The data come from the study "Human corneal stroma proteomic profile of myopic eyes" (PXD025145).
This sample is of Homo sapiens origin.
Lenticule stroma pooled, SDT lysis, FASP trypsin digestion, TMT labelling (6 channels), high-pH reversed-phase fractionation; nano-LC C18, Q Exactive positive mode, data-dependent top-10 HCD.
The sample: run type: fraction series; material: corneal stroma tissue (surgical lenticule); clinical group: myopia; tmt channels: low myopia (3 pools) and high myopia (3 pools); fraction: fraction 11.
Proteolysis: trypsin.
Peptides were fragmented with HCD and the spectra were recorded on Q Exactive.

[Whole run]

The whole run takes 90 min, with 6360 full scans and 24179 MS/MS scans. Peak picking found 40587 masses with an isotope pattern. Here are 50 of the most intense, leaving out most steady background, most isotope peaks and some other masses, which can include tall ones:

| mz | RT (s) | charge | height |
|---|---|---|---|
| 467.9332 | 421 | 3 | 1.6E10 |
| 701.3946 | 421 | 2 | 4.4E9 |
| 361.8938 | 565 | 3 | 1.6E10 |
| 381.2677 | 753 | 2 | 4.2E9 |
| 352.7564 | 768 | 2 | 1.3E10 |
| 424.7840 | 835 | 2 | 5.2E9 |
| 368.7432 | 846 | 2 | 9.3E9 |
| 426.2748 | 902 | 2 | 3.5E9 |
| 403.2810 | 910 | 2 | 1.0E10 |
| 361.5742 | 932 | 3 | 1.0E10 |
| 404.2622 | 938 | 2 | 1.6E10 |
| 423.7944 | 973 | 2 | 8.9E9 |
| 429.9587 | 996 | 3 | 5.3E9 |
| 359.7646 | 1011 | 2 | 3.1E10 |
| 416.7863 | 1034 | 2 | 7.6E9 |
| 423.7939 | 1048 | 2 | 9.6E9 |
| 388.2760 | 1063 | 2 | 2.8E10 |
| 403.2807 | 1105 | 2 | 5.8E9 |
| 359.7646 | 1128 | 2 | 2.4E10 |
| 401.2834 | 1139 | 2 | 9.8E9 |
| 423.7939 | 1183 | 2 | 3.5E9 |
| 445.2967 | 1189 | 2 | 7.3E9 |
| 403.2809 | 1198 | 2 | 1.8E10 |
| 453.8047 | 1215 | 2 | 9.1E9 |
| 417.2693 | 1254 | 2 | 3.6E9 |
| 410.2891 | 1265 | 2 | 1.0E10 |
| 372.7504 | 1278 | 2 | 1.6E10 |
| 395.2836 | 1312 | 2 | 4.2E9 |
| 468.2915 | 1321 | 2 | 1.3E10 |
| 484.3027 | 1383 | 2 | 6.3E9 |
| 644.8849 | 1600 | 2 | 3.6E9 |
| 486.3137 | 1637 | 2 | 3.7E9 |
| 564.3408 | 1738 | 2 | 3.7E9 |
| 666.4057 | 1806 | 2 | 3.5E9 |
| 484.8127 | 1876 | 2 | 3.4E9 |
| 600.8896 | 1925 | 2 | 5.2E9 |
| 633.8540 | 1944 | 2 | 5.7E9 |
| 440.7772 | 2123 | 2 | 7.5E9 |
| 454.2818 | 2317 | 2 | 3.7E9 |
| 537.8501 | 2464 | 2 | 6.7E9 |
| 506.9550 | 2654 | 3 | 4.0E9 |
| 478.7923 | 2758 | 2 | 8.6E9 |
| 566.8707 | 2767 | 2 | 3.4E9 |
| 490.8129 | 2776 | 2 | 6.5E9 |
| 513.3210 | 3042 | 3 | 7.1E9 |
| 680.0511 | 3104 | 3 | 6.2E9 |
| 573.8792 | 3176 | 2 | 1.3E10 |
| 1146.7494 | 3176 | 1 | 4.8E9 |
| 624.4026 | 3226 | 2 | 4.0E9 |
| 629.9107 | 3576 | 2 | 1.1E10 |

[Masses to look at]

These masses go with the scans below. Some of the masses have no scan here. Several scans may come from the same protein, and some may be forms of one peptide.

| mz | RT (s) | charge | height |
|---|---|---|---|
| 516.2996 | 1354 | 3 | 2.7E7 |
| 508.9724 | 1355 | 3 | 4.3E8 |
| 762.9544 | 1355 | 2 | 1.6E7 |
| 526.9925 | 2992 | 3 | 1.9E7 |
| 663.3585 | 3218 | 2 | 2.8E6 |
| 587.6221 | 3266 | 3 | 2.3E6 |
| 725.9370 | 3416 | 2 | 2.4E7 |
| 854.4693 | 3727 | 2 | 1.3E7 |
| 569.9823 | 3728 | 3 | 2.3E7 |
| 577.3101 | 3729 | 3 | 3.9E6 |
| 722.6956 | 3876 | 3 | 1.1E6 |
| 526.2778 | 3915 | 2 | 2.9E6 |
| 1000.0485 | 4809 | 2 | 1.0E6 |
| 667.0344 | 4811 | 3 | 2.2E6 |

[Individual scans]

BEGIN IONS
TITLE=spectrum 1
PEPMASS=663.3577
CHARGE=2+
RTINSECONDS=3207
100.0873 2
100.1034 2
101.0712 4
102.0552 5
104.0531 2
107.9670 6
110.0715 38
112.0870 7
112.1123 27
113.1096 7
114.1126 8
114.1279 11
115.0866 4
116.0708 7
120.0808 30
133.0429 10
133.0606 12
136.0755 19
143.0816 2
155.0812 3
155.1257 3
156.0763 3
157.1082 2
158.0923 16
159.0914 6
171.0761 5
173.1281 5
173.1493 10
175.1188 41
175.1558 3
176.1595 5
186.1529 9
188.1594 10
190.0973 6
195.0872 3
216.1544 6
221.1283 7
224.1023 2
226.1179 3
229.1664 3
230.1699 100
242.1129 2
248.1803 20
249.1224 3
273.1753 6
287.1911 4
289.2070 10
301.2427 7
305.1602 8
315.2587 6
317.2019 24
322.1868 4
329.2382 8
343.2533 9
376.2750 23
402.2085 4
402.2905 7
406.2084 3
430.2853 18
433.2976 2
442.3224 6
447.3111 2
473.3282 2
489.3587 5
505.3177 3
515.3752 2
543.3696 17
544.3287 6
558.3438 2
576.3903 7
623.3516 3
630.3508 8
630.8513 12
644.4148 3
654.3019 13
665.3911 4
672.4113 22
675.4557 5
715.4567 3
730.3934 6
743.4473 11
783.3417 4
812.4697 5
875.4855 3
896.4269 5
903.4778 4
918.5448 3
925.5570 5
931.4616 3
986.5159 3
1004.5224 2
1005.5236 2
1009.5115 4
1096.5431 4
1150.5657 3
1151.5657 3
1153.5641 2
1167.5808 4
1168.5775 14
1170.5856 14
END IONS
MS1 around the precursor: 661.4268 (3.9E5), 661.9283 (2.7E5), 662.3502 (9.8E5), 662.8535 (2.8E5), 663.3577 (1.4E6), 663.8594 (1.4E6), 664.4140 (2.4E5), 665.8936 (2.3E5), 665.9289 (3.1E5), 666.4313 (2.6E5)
Ions assigned:
mz,ion
102.06,E immonium
112.09,R-NH3 immonium
120.08,F immonium
133.04,C(cam) immonium
157.11,y(1)-H2O
158.09,y(1)-NH3
175.12,y(1)
230.17,cleaved tag
289.21,a(1)
305.16,y(2)-NH3
317.20,b(1)
322.19,y(2)
402.29,a(2)
406.21,y(3)-NH3
430.29,b(2)
515.38,a(3)
543.37,b(3)
644.41,a(4)
654.30,y(5)
672.41,b(4)
715.46,a(5)
743.45,b(5)
783.34,y(6)
875.49,a(6)
896.43,y(7)
903.48,b(6)
986.52,b(7)-H2O
1004.52,b(7)
1005.52,b(7) isotope
1009.51,y(8)
Candidates:
1. [TMT6plex]-SLLEAC[Carbamidomethyl]TFR (prob. 99%)

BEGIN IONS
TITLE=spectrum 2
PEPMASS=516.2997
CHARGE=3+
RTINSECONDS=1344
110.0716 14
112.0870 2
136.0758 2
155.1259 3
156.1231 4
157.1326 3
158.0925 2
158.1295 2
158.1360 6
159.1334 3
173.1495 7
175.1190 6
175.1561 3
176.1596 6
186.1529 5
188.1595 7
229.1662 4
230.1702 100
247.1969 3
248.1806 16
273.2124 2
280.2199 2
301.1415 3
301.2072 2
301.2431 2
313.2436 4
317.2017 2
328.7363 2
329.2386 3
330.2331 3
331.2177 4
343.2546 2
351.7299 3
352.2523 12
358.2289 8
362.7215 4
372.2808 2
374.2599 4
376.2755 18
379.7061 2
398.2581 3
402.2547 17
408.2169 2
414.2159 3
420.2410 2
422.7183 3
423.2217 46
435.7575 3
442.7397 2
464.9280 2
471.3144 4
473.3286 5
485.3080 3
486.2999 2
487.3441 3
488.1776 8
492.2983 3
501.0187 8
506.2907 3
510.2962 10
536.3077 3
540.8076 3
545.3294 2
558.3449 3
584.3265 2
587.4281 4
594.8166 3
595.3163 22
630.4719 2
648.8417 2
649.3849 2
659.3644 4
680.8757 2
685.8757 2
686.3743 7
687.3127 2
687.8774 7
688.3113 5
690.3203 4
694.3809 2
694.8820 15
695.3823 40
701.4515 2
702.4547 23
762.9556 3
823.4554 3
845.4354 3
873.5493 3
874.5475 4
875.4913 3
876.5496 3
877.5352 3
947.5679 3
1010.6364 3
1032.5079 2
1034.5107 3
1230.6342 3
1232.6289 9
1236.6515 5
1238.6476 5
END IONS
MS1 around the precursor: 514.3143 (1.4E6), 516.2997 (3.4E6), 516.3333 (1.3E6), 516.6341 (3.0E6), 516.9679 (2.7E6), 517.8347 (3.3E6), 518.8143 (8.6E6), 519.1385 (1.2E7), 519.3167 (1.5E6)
Ions assigned: none
Candidates: no peptide assigned

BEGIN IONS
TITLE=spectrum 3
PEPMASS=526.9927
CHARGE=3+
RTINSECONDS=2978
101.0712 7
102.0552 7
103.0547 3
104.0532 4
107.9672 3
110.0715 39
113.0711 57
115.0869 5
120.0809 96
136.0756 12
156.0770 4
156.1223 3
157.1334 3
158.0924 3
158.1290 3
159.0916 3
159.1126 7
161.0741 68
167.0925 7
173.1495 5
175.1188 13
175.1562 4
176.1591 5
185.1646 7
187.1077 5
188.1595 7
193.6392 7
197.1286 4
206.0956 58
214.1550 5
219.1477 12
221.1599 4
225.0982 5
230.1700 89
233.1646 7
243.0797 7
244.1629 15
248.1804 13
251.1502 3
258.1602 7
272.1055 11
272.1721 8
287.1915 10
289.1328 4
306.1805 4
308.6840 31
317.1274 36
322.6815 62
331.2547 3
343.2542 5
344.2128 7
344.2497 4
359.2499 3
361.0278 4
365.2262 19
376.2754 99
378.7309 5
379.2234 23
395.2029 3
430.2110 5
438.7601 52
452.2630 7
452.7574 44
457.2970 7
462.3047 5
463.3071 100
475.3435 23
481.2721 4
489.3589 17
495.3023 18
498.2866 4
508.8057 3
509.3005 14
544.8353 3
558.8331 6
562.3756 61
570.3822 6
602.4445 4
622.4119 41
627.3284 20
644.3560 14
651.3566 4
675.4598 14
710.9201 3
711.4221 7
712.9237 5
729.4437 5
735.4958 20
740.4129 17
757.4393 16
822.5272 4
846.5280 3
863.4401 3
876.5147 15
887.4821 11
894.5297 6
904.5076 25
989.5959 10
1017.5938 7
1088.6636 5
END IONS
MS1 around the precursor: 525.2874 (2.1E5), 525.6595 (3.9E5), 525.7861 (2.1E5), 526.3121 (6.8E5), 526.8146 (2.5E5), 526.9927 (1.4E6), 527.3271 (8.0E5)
Ions assigned:
mz,ion
102.06,E immonium
120.08,F immonium
159.11,int(VS-CO)
187.11,int(VS)
193.64,b(1)^2
230.17,cleaved tag
258.16,b(2)^2
322.68,b(3)^2
359.25,y(1)-NH3
376.28,y(1)
379.22,b(4)^2
452.76,b(5)^2
463.31,y(2)
498.29,b(2)-NH3
509.30,b(6)^2
558.83,b(7)^2
562.38,y(3)
627.33,b(3)-NH3
644.36,b(3)
675.46,y(4)
729.44,a(4)
740.41,b(4)-NH3
757.44,b(4)
822.53,y(5)
876.51,a(5)
887.48,b(5)-NH3
904.51,b(5)
989.60,a(6)
1017.59,b(6)
Candidates:
1. [TMT6plex]-REELFIVSK[TMT6plex] (prob. 99%)

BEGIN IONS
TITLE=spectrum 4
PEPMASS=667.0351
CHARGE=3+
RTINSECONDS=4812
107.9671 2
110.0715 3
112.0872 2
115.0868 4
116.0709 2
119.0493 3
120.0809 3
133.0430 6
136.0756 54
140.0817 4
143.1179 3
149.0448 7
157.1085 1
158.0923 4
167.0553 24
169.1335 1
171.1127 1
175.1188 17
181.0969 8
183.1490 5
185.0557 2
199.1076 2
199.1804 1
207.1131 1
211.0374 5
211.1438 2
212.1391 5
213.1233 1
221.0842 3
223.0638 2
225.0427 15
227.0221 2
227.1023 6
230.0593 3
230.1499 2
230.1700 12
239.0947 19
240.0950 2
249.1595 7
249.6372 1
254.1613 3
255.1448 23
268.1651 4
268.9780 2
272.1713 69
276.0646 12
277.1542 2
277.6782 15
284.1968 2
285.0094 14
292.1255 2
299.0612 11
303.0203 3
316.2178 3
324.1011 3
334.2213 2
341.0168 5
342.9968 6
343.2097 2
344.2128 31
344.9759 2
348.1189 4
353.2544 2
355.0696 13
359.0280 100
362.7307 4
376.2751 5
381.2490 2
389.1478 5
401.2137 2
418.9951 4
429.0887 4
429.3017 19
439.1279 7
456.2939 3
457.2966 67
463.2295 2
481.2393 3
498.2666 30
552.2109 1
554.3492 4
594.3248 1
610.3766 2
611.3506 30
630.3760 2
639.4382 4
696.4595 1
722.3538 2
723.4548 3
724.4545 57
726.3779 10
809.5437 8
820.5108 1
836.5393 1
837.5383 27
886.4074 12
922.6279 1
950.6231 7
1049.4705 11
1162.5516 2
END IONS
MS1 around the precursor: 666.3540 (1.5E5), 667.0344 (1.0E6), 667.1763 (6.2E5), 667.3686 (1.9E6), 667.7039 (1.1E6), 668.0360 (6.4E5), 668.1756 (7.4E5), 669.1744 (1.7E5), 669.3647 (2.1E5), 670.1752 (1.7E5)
Ions assigned:
mz,ion
112.09,R-NH3 immonium
133.04,C(cam) immonium
136.08,Y immonium
143.12,int(IG-CO)
157.11,y(1)-H2O
158.09,y(1)-NH3
171.11,int(IG)
175.12,y(1)
183.15,int(IP-CO)
199.11,int(PE-CO)
211.14,int(IP)
227.10,int(PE)
230.17,cleaved tag
249.16,int(LY-CO)
249.64,y(4)^2
254.16,y(2)-H2O
255.14,y(2)-NH3
268.17,int(PIG)
272.17,y(2)
276.06,int(C[Carbamidomethyl]D)
277.15,int(LY)
284.20,int(IGL)
316.22,a(1)
324.10,int(YC[Carbamidomethyl])
344.21,b(1)
381.25,int(IPIG)
389.15,int(C[Carbamidomethyl]DL)
401.21,y(3)
429.30,a(2)
439.13,int(YC[Carbamidomethyl]D)
457.30,b(2)
481.24,y(4)-NH3
498.27,y(4)
552.21,int(LYC[Carbamidomethyl]D)
554.35,b(3)
594.32,y(5)-NH3
611.35,y(5)
696.46,a(5)
724.45,b(5)
726.38,y(6)
809.54,a(6)
820.51,b(6)-NH3
837.54,b(6)
886.41,y(7)
922.63,a(7)
950.62,b(7)
1049.47,y(8)
1162.55,y(9)
Candidates:
1. [TMT6plex]-NIPIGLLYC[Carbamidomethyl]DLPEPR (prob. 99%)

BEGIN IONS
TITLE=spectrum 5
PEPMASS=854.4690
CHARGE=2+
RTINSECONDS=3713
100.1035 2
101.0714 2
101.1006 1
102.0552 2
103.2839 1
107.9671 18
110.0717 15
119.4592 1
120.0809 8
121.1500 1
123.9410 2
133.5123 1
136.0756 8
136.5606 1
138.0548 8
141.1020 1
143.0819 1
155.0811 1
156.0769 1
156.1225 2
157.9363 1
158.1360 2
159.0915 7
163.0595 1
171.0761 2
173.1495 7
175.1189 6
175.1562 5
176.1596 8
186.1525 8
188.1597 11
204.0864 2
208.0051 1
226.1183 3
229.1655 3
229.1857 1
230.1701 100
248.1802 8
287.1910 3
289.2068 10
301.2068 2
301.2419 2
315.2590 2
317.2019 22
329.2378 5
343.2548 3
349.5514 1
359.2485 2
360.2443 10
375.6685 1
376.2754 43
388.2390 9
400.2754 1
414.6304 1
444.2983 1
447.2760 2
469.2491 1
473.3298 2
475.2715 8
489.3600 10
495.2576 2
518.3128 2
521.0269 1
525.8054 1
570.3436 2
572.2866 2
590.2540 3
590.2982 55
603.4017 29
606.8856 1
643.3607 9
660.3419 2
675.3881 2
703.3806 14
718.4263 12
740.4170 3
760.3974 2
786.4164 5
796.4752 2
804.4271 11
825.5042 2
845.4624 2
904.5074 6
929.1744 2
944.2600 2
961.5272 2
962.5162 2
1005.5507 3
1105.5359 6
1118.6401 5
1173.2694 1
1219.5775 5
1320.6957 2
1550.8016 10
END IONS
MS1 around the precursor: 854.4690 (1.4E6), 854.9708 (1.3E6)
Ions assigned:
mz,ion
159.09,W immonium
230.17,cleaved tag
289.21,a(1)
317.20,b(1)
359.25,y(1)-NH3
360.24,a(2)
376.28,y(1)
388.24,b(2)
447.28,a(3)
475.27,b(3)
489.36,y(2)
572.29,b(4)-H2O
590.30,b(4)
603.40,y(3)
675.39,a(5)
703.38,b(5)
718.43,y(4)
786.42,b(6)-H2O
804.43,b(6)
845.46,parent-H2O^2
904.51,y(5)
1005.55,y(6)
1105.54,b(8)
1118.64,y(7)
1219.58,b(9)
1320.70,y(9)
Candidates:
1. [TMT6plex]-SASDLTWDNLK[TMT6plex] (prob. 99%)

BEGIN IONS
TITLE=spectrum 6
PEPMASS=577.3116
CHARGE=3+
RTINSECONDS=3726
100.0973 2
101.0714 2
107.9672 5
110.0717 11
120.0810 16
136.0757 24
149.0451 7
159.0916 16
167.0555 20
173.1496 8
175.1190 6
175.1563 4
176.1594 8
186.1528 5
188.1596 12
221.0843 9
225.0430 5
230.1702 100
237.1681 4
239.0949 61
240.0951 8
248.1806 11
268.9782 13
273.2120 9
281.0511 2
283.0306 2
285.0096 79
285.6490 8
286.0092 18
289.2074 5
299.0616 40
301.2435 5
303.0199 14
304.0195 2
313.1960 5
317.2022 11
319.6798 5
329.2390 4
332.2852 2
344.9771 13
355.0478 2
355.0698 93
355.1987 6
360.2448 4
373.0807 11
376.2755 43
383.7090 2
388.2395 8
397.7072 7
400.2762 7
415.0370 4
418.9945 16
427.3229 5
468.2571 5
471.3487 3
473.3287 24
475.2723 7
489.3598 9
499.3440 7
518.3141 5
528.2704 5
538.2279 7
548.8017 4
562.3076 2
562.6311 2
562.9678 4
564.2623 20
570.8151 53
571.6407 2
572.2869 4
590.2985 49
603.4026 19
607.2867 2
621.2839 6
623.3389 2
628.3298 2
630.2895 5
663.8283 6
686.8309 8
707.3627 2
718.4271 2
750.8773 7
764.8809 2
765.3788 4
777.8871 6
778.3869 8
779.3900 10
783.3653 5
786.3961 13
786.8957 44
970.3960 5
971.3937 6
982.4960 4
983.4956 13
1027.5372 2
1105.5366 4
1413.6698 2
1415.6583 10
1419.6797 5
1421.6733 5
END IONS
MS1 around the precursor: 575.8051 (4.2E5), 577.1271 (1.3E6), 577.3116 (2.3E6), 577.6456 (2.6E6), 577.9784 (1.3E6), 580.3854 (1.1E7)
Compared with scan 5, this peptide measures about 21.99 Da heavier. Recurring here: that scan's b(1), b(2), b(3), b(4), y(1), y(2) and y(3). Moved by the same mass: scan 5's y(6) to 1027.54.
Ions assigned:
mz,ion
159.09,W immonium
230.17,cleaved tag
289.21,a(1)
317.20,b(1)
360.24,a(2)
376.28,y(1)
388.24,b(2)
471.35,y(2)-H2O
475.27,b(3)
489.36,y(2)
562.31,y(7)-NH3^2
570.82,y(7)^2
572.29,b(4)-H2O
590.30,b(4)
603.40,y(3)
628.33,y(8)^2
707.36,y(10)^2
1027.54,y(6)
Candidates:
1. [TMT6plex]-SASDLTWDNLK[TMT6plex], carrying a sodium ion in place of a proton (+21.982 Da) at an undetermined site (prob. 90%)

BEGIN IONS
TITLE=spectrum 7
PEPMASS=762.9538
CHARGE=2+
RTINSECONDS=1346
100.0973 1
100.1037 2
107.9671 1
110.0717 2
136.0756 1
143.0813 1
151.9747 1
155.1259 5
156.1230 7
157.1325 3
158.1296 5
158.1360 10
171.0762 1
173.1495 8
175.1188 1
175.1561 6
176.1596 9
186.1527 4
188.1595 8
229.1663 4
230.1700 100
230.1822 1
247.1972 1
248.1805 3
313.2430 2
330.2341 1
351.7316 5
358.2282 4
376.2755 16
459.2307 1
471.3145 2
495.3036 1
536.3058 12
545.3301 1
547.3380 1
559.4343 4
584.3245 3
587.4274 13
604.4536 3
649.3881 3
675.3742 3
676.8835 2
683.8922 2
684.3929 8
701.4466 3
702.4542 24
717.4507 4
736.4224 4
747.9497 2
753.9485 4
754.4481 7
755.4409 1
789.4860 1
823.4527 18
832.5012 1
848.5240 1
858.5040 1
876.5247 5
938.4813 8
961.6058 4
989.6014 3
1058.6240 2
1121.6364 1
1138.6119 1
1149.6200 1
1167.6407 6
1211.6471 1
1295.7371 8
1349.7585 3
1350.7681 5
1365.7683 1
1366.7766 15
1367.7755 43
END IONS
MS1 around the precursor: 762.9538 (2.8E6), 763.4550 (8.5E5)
Ions assigned:
mz,ion
230.17,cleaved tag
376.28,y(1)
495.30,b(5)^2
536.31,y(2)
559.43,a(1)
587.43,b(1)
649.39,y(3)
702.45,b(2)
736.42,y(4)
753.95,parent-H2O^2
754.45,parent-NH3^2
789.49,b(3)
823.45,y(5)
848.52,a(4)
858.50,b(4)-H2O
876.52,b(4)
938.48,y(6)
961.61,a(5)
989.60,b(5)
Candidates:
1. [TMT6plex]-K[TMT6plex]DSSLC[Carbamidomethyl]K[TMT6plex] (prob. 99%)

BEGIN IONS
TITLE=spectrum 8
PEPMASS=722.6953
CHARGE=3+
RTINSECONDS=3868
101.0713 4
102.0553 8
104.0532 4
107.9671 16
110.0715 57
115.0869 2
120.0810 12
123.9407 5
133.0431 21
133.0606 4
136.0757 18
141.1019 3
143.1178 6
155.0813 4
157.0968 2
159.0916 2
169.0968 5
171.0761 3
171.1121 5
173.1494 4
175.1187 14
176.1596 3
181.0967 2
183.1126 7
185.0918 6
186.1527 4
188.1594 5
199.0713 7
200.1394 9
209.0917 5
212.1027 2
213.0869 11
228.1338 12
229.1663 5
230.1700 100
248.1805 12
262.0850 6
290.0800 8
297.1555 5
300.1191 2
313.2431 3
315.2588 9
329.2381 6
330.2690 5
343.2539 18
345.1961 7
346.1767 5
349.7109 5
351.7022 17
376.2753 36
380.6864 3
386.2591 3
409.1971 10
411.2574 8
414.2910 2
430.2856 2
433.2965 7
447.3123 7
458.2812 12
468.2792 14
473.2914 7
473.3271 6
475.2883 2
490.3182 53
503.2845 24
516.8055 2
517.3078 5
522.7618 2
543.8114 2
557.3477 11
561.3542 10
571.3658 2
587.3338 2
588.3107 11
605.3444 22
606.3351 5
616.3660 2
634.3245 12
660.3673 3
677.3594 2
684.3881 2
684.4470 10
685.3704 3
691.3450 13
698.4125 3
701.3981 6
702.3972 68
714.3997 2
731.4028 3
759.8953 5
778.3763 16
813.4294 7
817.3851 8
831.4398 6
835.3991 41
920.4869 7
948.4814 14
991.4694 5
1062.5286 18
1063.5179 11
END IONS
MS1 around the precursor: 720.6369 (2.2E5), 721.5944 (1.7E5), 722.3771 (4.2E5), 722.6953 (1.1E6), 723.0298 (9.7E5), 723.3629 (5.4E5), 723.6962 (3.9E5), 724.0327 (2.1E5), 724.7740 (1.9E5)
Ions assigned:
mz,ion
102.06,E immonium
104.05,M immonium
133.04,C(cam) immonium
143.12,int(GL-CO)
171.11,int(GL)
185.09,int(PN[Deamidated]-CO)
200.14,int(LN-CO)
213.09,int(PN[Deamidated])
228.13,int(LN)
230.17,cleaved tag
262.09,int(C[Carbamidomethyl]E-CO)
290.08,int(C[Carbamidomethyl]E)
315.26,a(1)
343.25,b(1)
351.70,y(4)^2
376.28,y(1)
473.29,y(2)-NH3
475.29,a(2)
490.32,y(2)
503.28,b(2)
587.33,y(3)-H2O
605.34,y(3)
606.34,a(3)
634.32,b(3)
684.39,y(4)-H2O
685.37,y(4)-NH3
691.35,b(4)
702.40,y(4)
778.38,b(5)
813.43,y(5)-H2O
817.39,b(6)-H2O
831.44,y(5)
835.40,b(6)
920.49,a(7)
948.48,b(7)
991.47,y(6)
1062.53,b(8)
Candidates:
1. [TMT6plex]-LC[Carbamidomethyl]MGSGLNLC[Carbamidomethyl]EPN[Deamidated]NK[TMT6plex] (prob. 99%)

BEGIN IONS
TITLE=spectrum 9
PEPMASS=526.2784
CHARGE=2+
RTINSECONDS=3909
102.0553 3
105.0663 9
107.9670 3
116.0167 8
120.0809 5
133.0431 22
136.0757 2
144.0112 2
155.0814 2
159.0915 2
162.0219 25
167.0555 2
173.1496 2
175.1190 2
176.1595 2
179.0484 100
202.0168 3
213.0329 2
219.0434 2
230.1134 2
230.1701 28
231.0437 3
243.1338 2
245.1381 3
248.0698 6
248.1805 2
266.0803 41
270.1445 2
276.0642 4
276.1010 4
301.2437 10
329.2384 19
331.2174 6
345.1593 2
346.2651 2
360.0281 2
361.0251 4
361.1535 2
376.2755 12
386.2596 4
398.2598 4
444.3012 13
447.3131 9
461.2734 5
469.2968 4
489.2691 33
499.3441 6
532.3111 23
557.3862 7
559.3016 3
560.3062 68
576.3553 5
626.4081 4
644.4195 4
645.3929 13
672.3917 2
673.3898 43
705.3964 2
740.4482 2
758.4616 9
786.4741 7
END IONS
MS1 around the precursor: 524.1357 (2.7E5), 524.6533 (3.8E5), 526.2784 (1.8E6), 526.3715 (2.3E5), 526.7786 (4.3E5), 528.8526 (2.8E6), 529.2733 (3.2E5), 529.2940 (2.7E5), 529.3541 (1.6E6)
Ions assigned:
mz,ion
133.04,C(cam) immonium
179.05,y(1)
230.17,cleaved tag
248.07,y(2)-H2O
266.08,y(2)
301.24,a(1)
329.24,b(1)
345.16,int(C[Carbamidomethyl]AL)
361.15,y(3)-H2O
461.27,a(2)
489.27,b(2)
532.31,a(3)
560.31,b(3)
645.39,a(4)
673.39,b(4)
786.47,b(5)
Candidates:
1. [TMT6plex]-VC[Carbamidomethyl]ALLSC[Carbamidomethyl] (prob. 99%)

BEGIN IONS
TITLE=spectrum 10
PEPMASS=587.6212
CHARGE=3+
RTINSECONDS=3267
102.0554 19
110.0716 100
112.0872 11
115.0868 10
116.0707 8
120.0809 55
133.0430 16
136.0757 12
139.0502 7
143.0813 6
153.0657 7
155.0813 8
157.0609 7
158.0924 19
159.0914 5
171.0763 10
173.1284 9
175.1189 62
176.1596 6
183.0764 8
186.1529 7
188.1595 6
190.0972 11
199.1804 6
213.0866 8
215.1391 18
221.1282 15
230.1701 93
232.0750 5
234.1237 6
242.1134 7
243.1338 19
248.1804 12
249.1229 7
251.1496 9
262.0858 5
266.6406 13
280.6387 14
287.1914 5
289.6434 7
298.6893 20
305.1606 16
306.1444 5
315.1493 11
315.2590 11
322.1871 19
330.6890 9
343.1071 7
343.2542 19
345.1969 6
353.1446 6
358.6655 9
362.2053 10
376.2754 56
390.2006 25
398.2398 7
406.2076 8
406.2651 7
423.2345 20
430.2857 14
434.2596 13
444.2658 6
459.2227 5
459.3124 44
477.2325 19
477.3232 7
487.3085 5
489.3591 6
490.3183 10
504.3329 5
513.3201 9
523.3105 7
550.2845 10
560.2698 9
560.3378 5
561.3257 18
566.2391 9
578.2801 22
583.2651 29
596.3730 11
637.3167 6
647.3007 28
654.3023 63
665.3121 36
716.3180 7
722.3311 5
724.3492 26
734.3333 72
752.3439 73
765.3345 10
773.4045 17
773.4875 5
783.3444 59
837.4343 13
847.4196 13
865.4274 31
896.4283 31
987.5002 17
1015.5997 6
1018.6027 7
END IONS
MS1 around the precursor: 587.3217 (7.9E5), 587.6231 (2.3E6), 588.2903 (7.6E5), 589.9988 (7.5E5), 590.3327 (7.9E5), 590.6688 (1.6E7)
Compared with scan 1, this peptide measures about 435.14 Da heavier. Recurring here: scan 1's y(1), y(2), y(5), y(6) and y(7). Moved by the same mass: that scan's b(1) to 752.34 (b(5) here), b(2) to 865.43 (b(6) here).
Ions assigned:
mz,ion
102.06,E immonium
112.09,R-NH3 immonium
120.08,F immonium
133.04,C(cam) immonium
158.09,y(1)-NH3
175.12,y(1)
215.14,int(LE-CO)
221.13,int(TF-CO)
230.17,cleaved tag
232.08,int(AC[Carbamidomethyl])
243.13,int(LE)
249.12,int(TF)
262.09,int(C[Carbamidomethyl]T)
305.16,y(2)-NH3
322.19,y(2)
362.21,a(1)
390.20,b(1)
406.21,y(3)-NH3
423.23,y(3)
459.22,b(2)-H2O
477.23,b(2)
550.28,a(3)
560.27,b(3)-H2O
566.24,y(4)-NH3
578.28,b(3)
583.27,y(4)
637.32,a(4)
647.30,b(4)-H2O
654.30,y(5)
665.31,b(4)
724.35,a(5)
734.33,b(5)-H2O
752.34,b(5)
765.33,y(6)-H2O
783.34,y(6)
837.43,a(6)
847.42,b(6)-H2O
865.43,b(6)
896.43,y(7)
Candidates:
1. [TMT6plex]-C[Carbamidomethyl]STSSLLEAC[Carbamidomethyl]TFR (prob. 99%)

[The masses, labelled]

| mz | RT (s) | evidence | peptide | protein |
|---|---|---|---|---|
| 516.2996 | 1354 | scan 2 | unlabelled | - |
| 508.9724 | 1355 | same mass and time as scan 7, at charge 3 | [TMT6plex]-K[TMT6plex]DSSLC[Carbamidomethyl]K[TMT6plex] | TF |
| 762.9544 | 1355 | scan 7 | [TMT6plex]-K[TMT6plex]DSSLC[Carbamidomethyl]K[TMT6plex] | TF |
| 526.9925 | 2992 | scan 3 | [TMT6plex]-REELFIVSK[TMT6plex] | AKR1B1 |
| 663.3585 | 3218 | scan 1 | [TMT6plex]-SLLEAC[Carbamidomethyl]TFR | TF |
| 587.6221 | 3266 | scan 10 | [TMT6plex]-C[Carbamidomethyl]STSSLLEAC[Carbamidomethyl]TFR | TF |
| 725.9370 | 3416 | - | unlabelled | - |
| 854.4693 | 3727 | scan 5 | [TMT6plex]-SASDLTWDNLK[TMT6plex] | TF |
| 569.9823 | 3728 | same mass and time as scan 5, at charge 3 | [TMT6plex]-SASDLTWDNLK[TMT6plex] | TF |
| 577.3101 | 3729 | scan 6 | [TMT6plex]-SASDLTWDNLK[TMT6plex] with a sodium ion in place of a proton (+21.982 Da) (unlocalised) | TF |
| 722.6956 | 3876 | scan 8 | [TMT6plex]-LC[Carbamidomethyl]MGSGLNLC[Carbamidomethyl]EPN[Deamidated]NK[TMT6plex] | TF |
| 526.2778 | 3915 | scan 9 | [TMT6plex]-VC[Carbamidomethyl]ALLSC[Carbamidomethyl] | AKR1B1 |
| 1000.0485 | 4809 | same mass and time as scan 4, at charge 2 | [TMT6plex]-NIPIGLLYC[Carbamidomethyl]DLPEPR | TF |
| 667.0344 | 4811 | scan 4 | [TMT6plex]-NIPIGLLYC[Carbamidomethyl]DLPEPR | TF |

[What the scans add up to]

- Scans 1, 4, 5, 6, 7, 8 and 10: 6 peptides of Serotransferrin (TF, P02787). These scans cover residues 148-162, 454-464, 509-530 and 684-696 of its 698 residues.
- Scans 3 and 9: 2 peptides of Aldo-keto reductase family 1 member B1 (AKR1B1, P15121). These scans cover residues 70-78 and 298-304 of its 316 residues.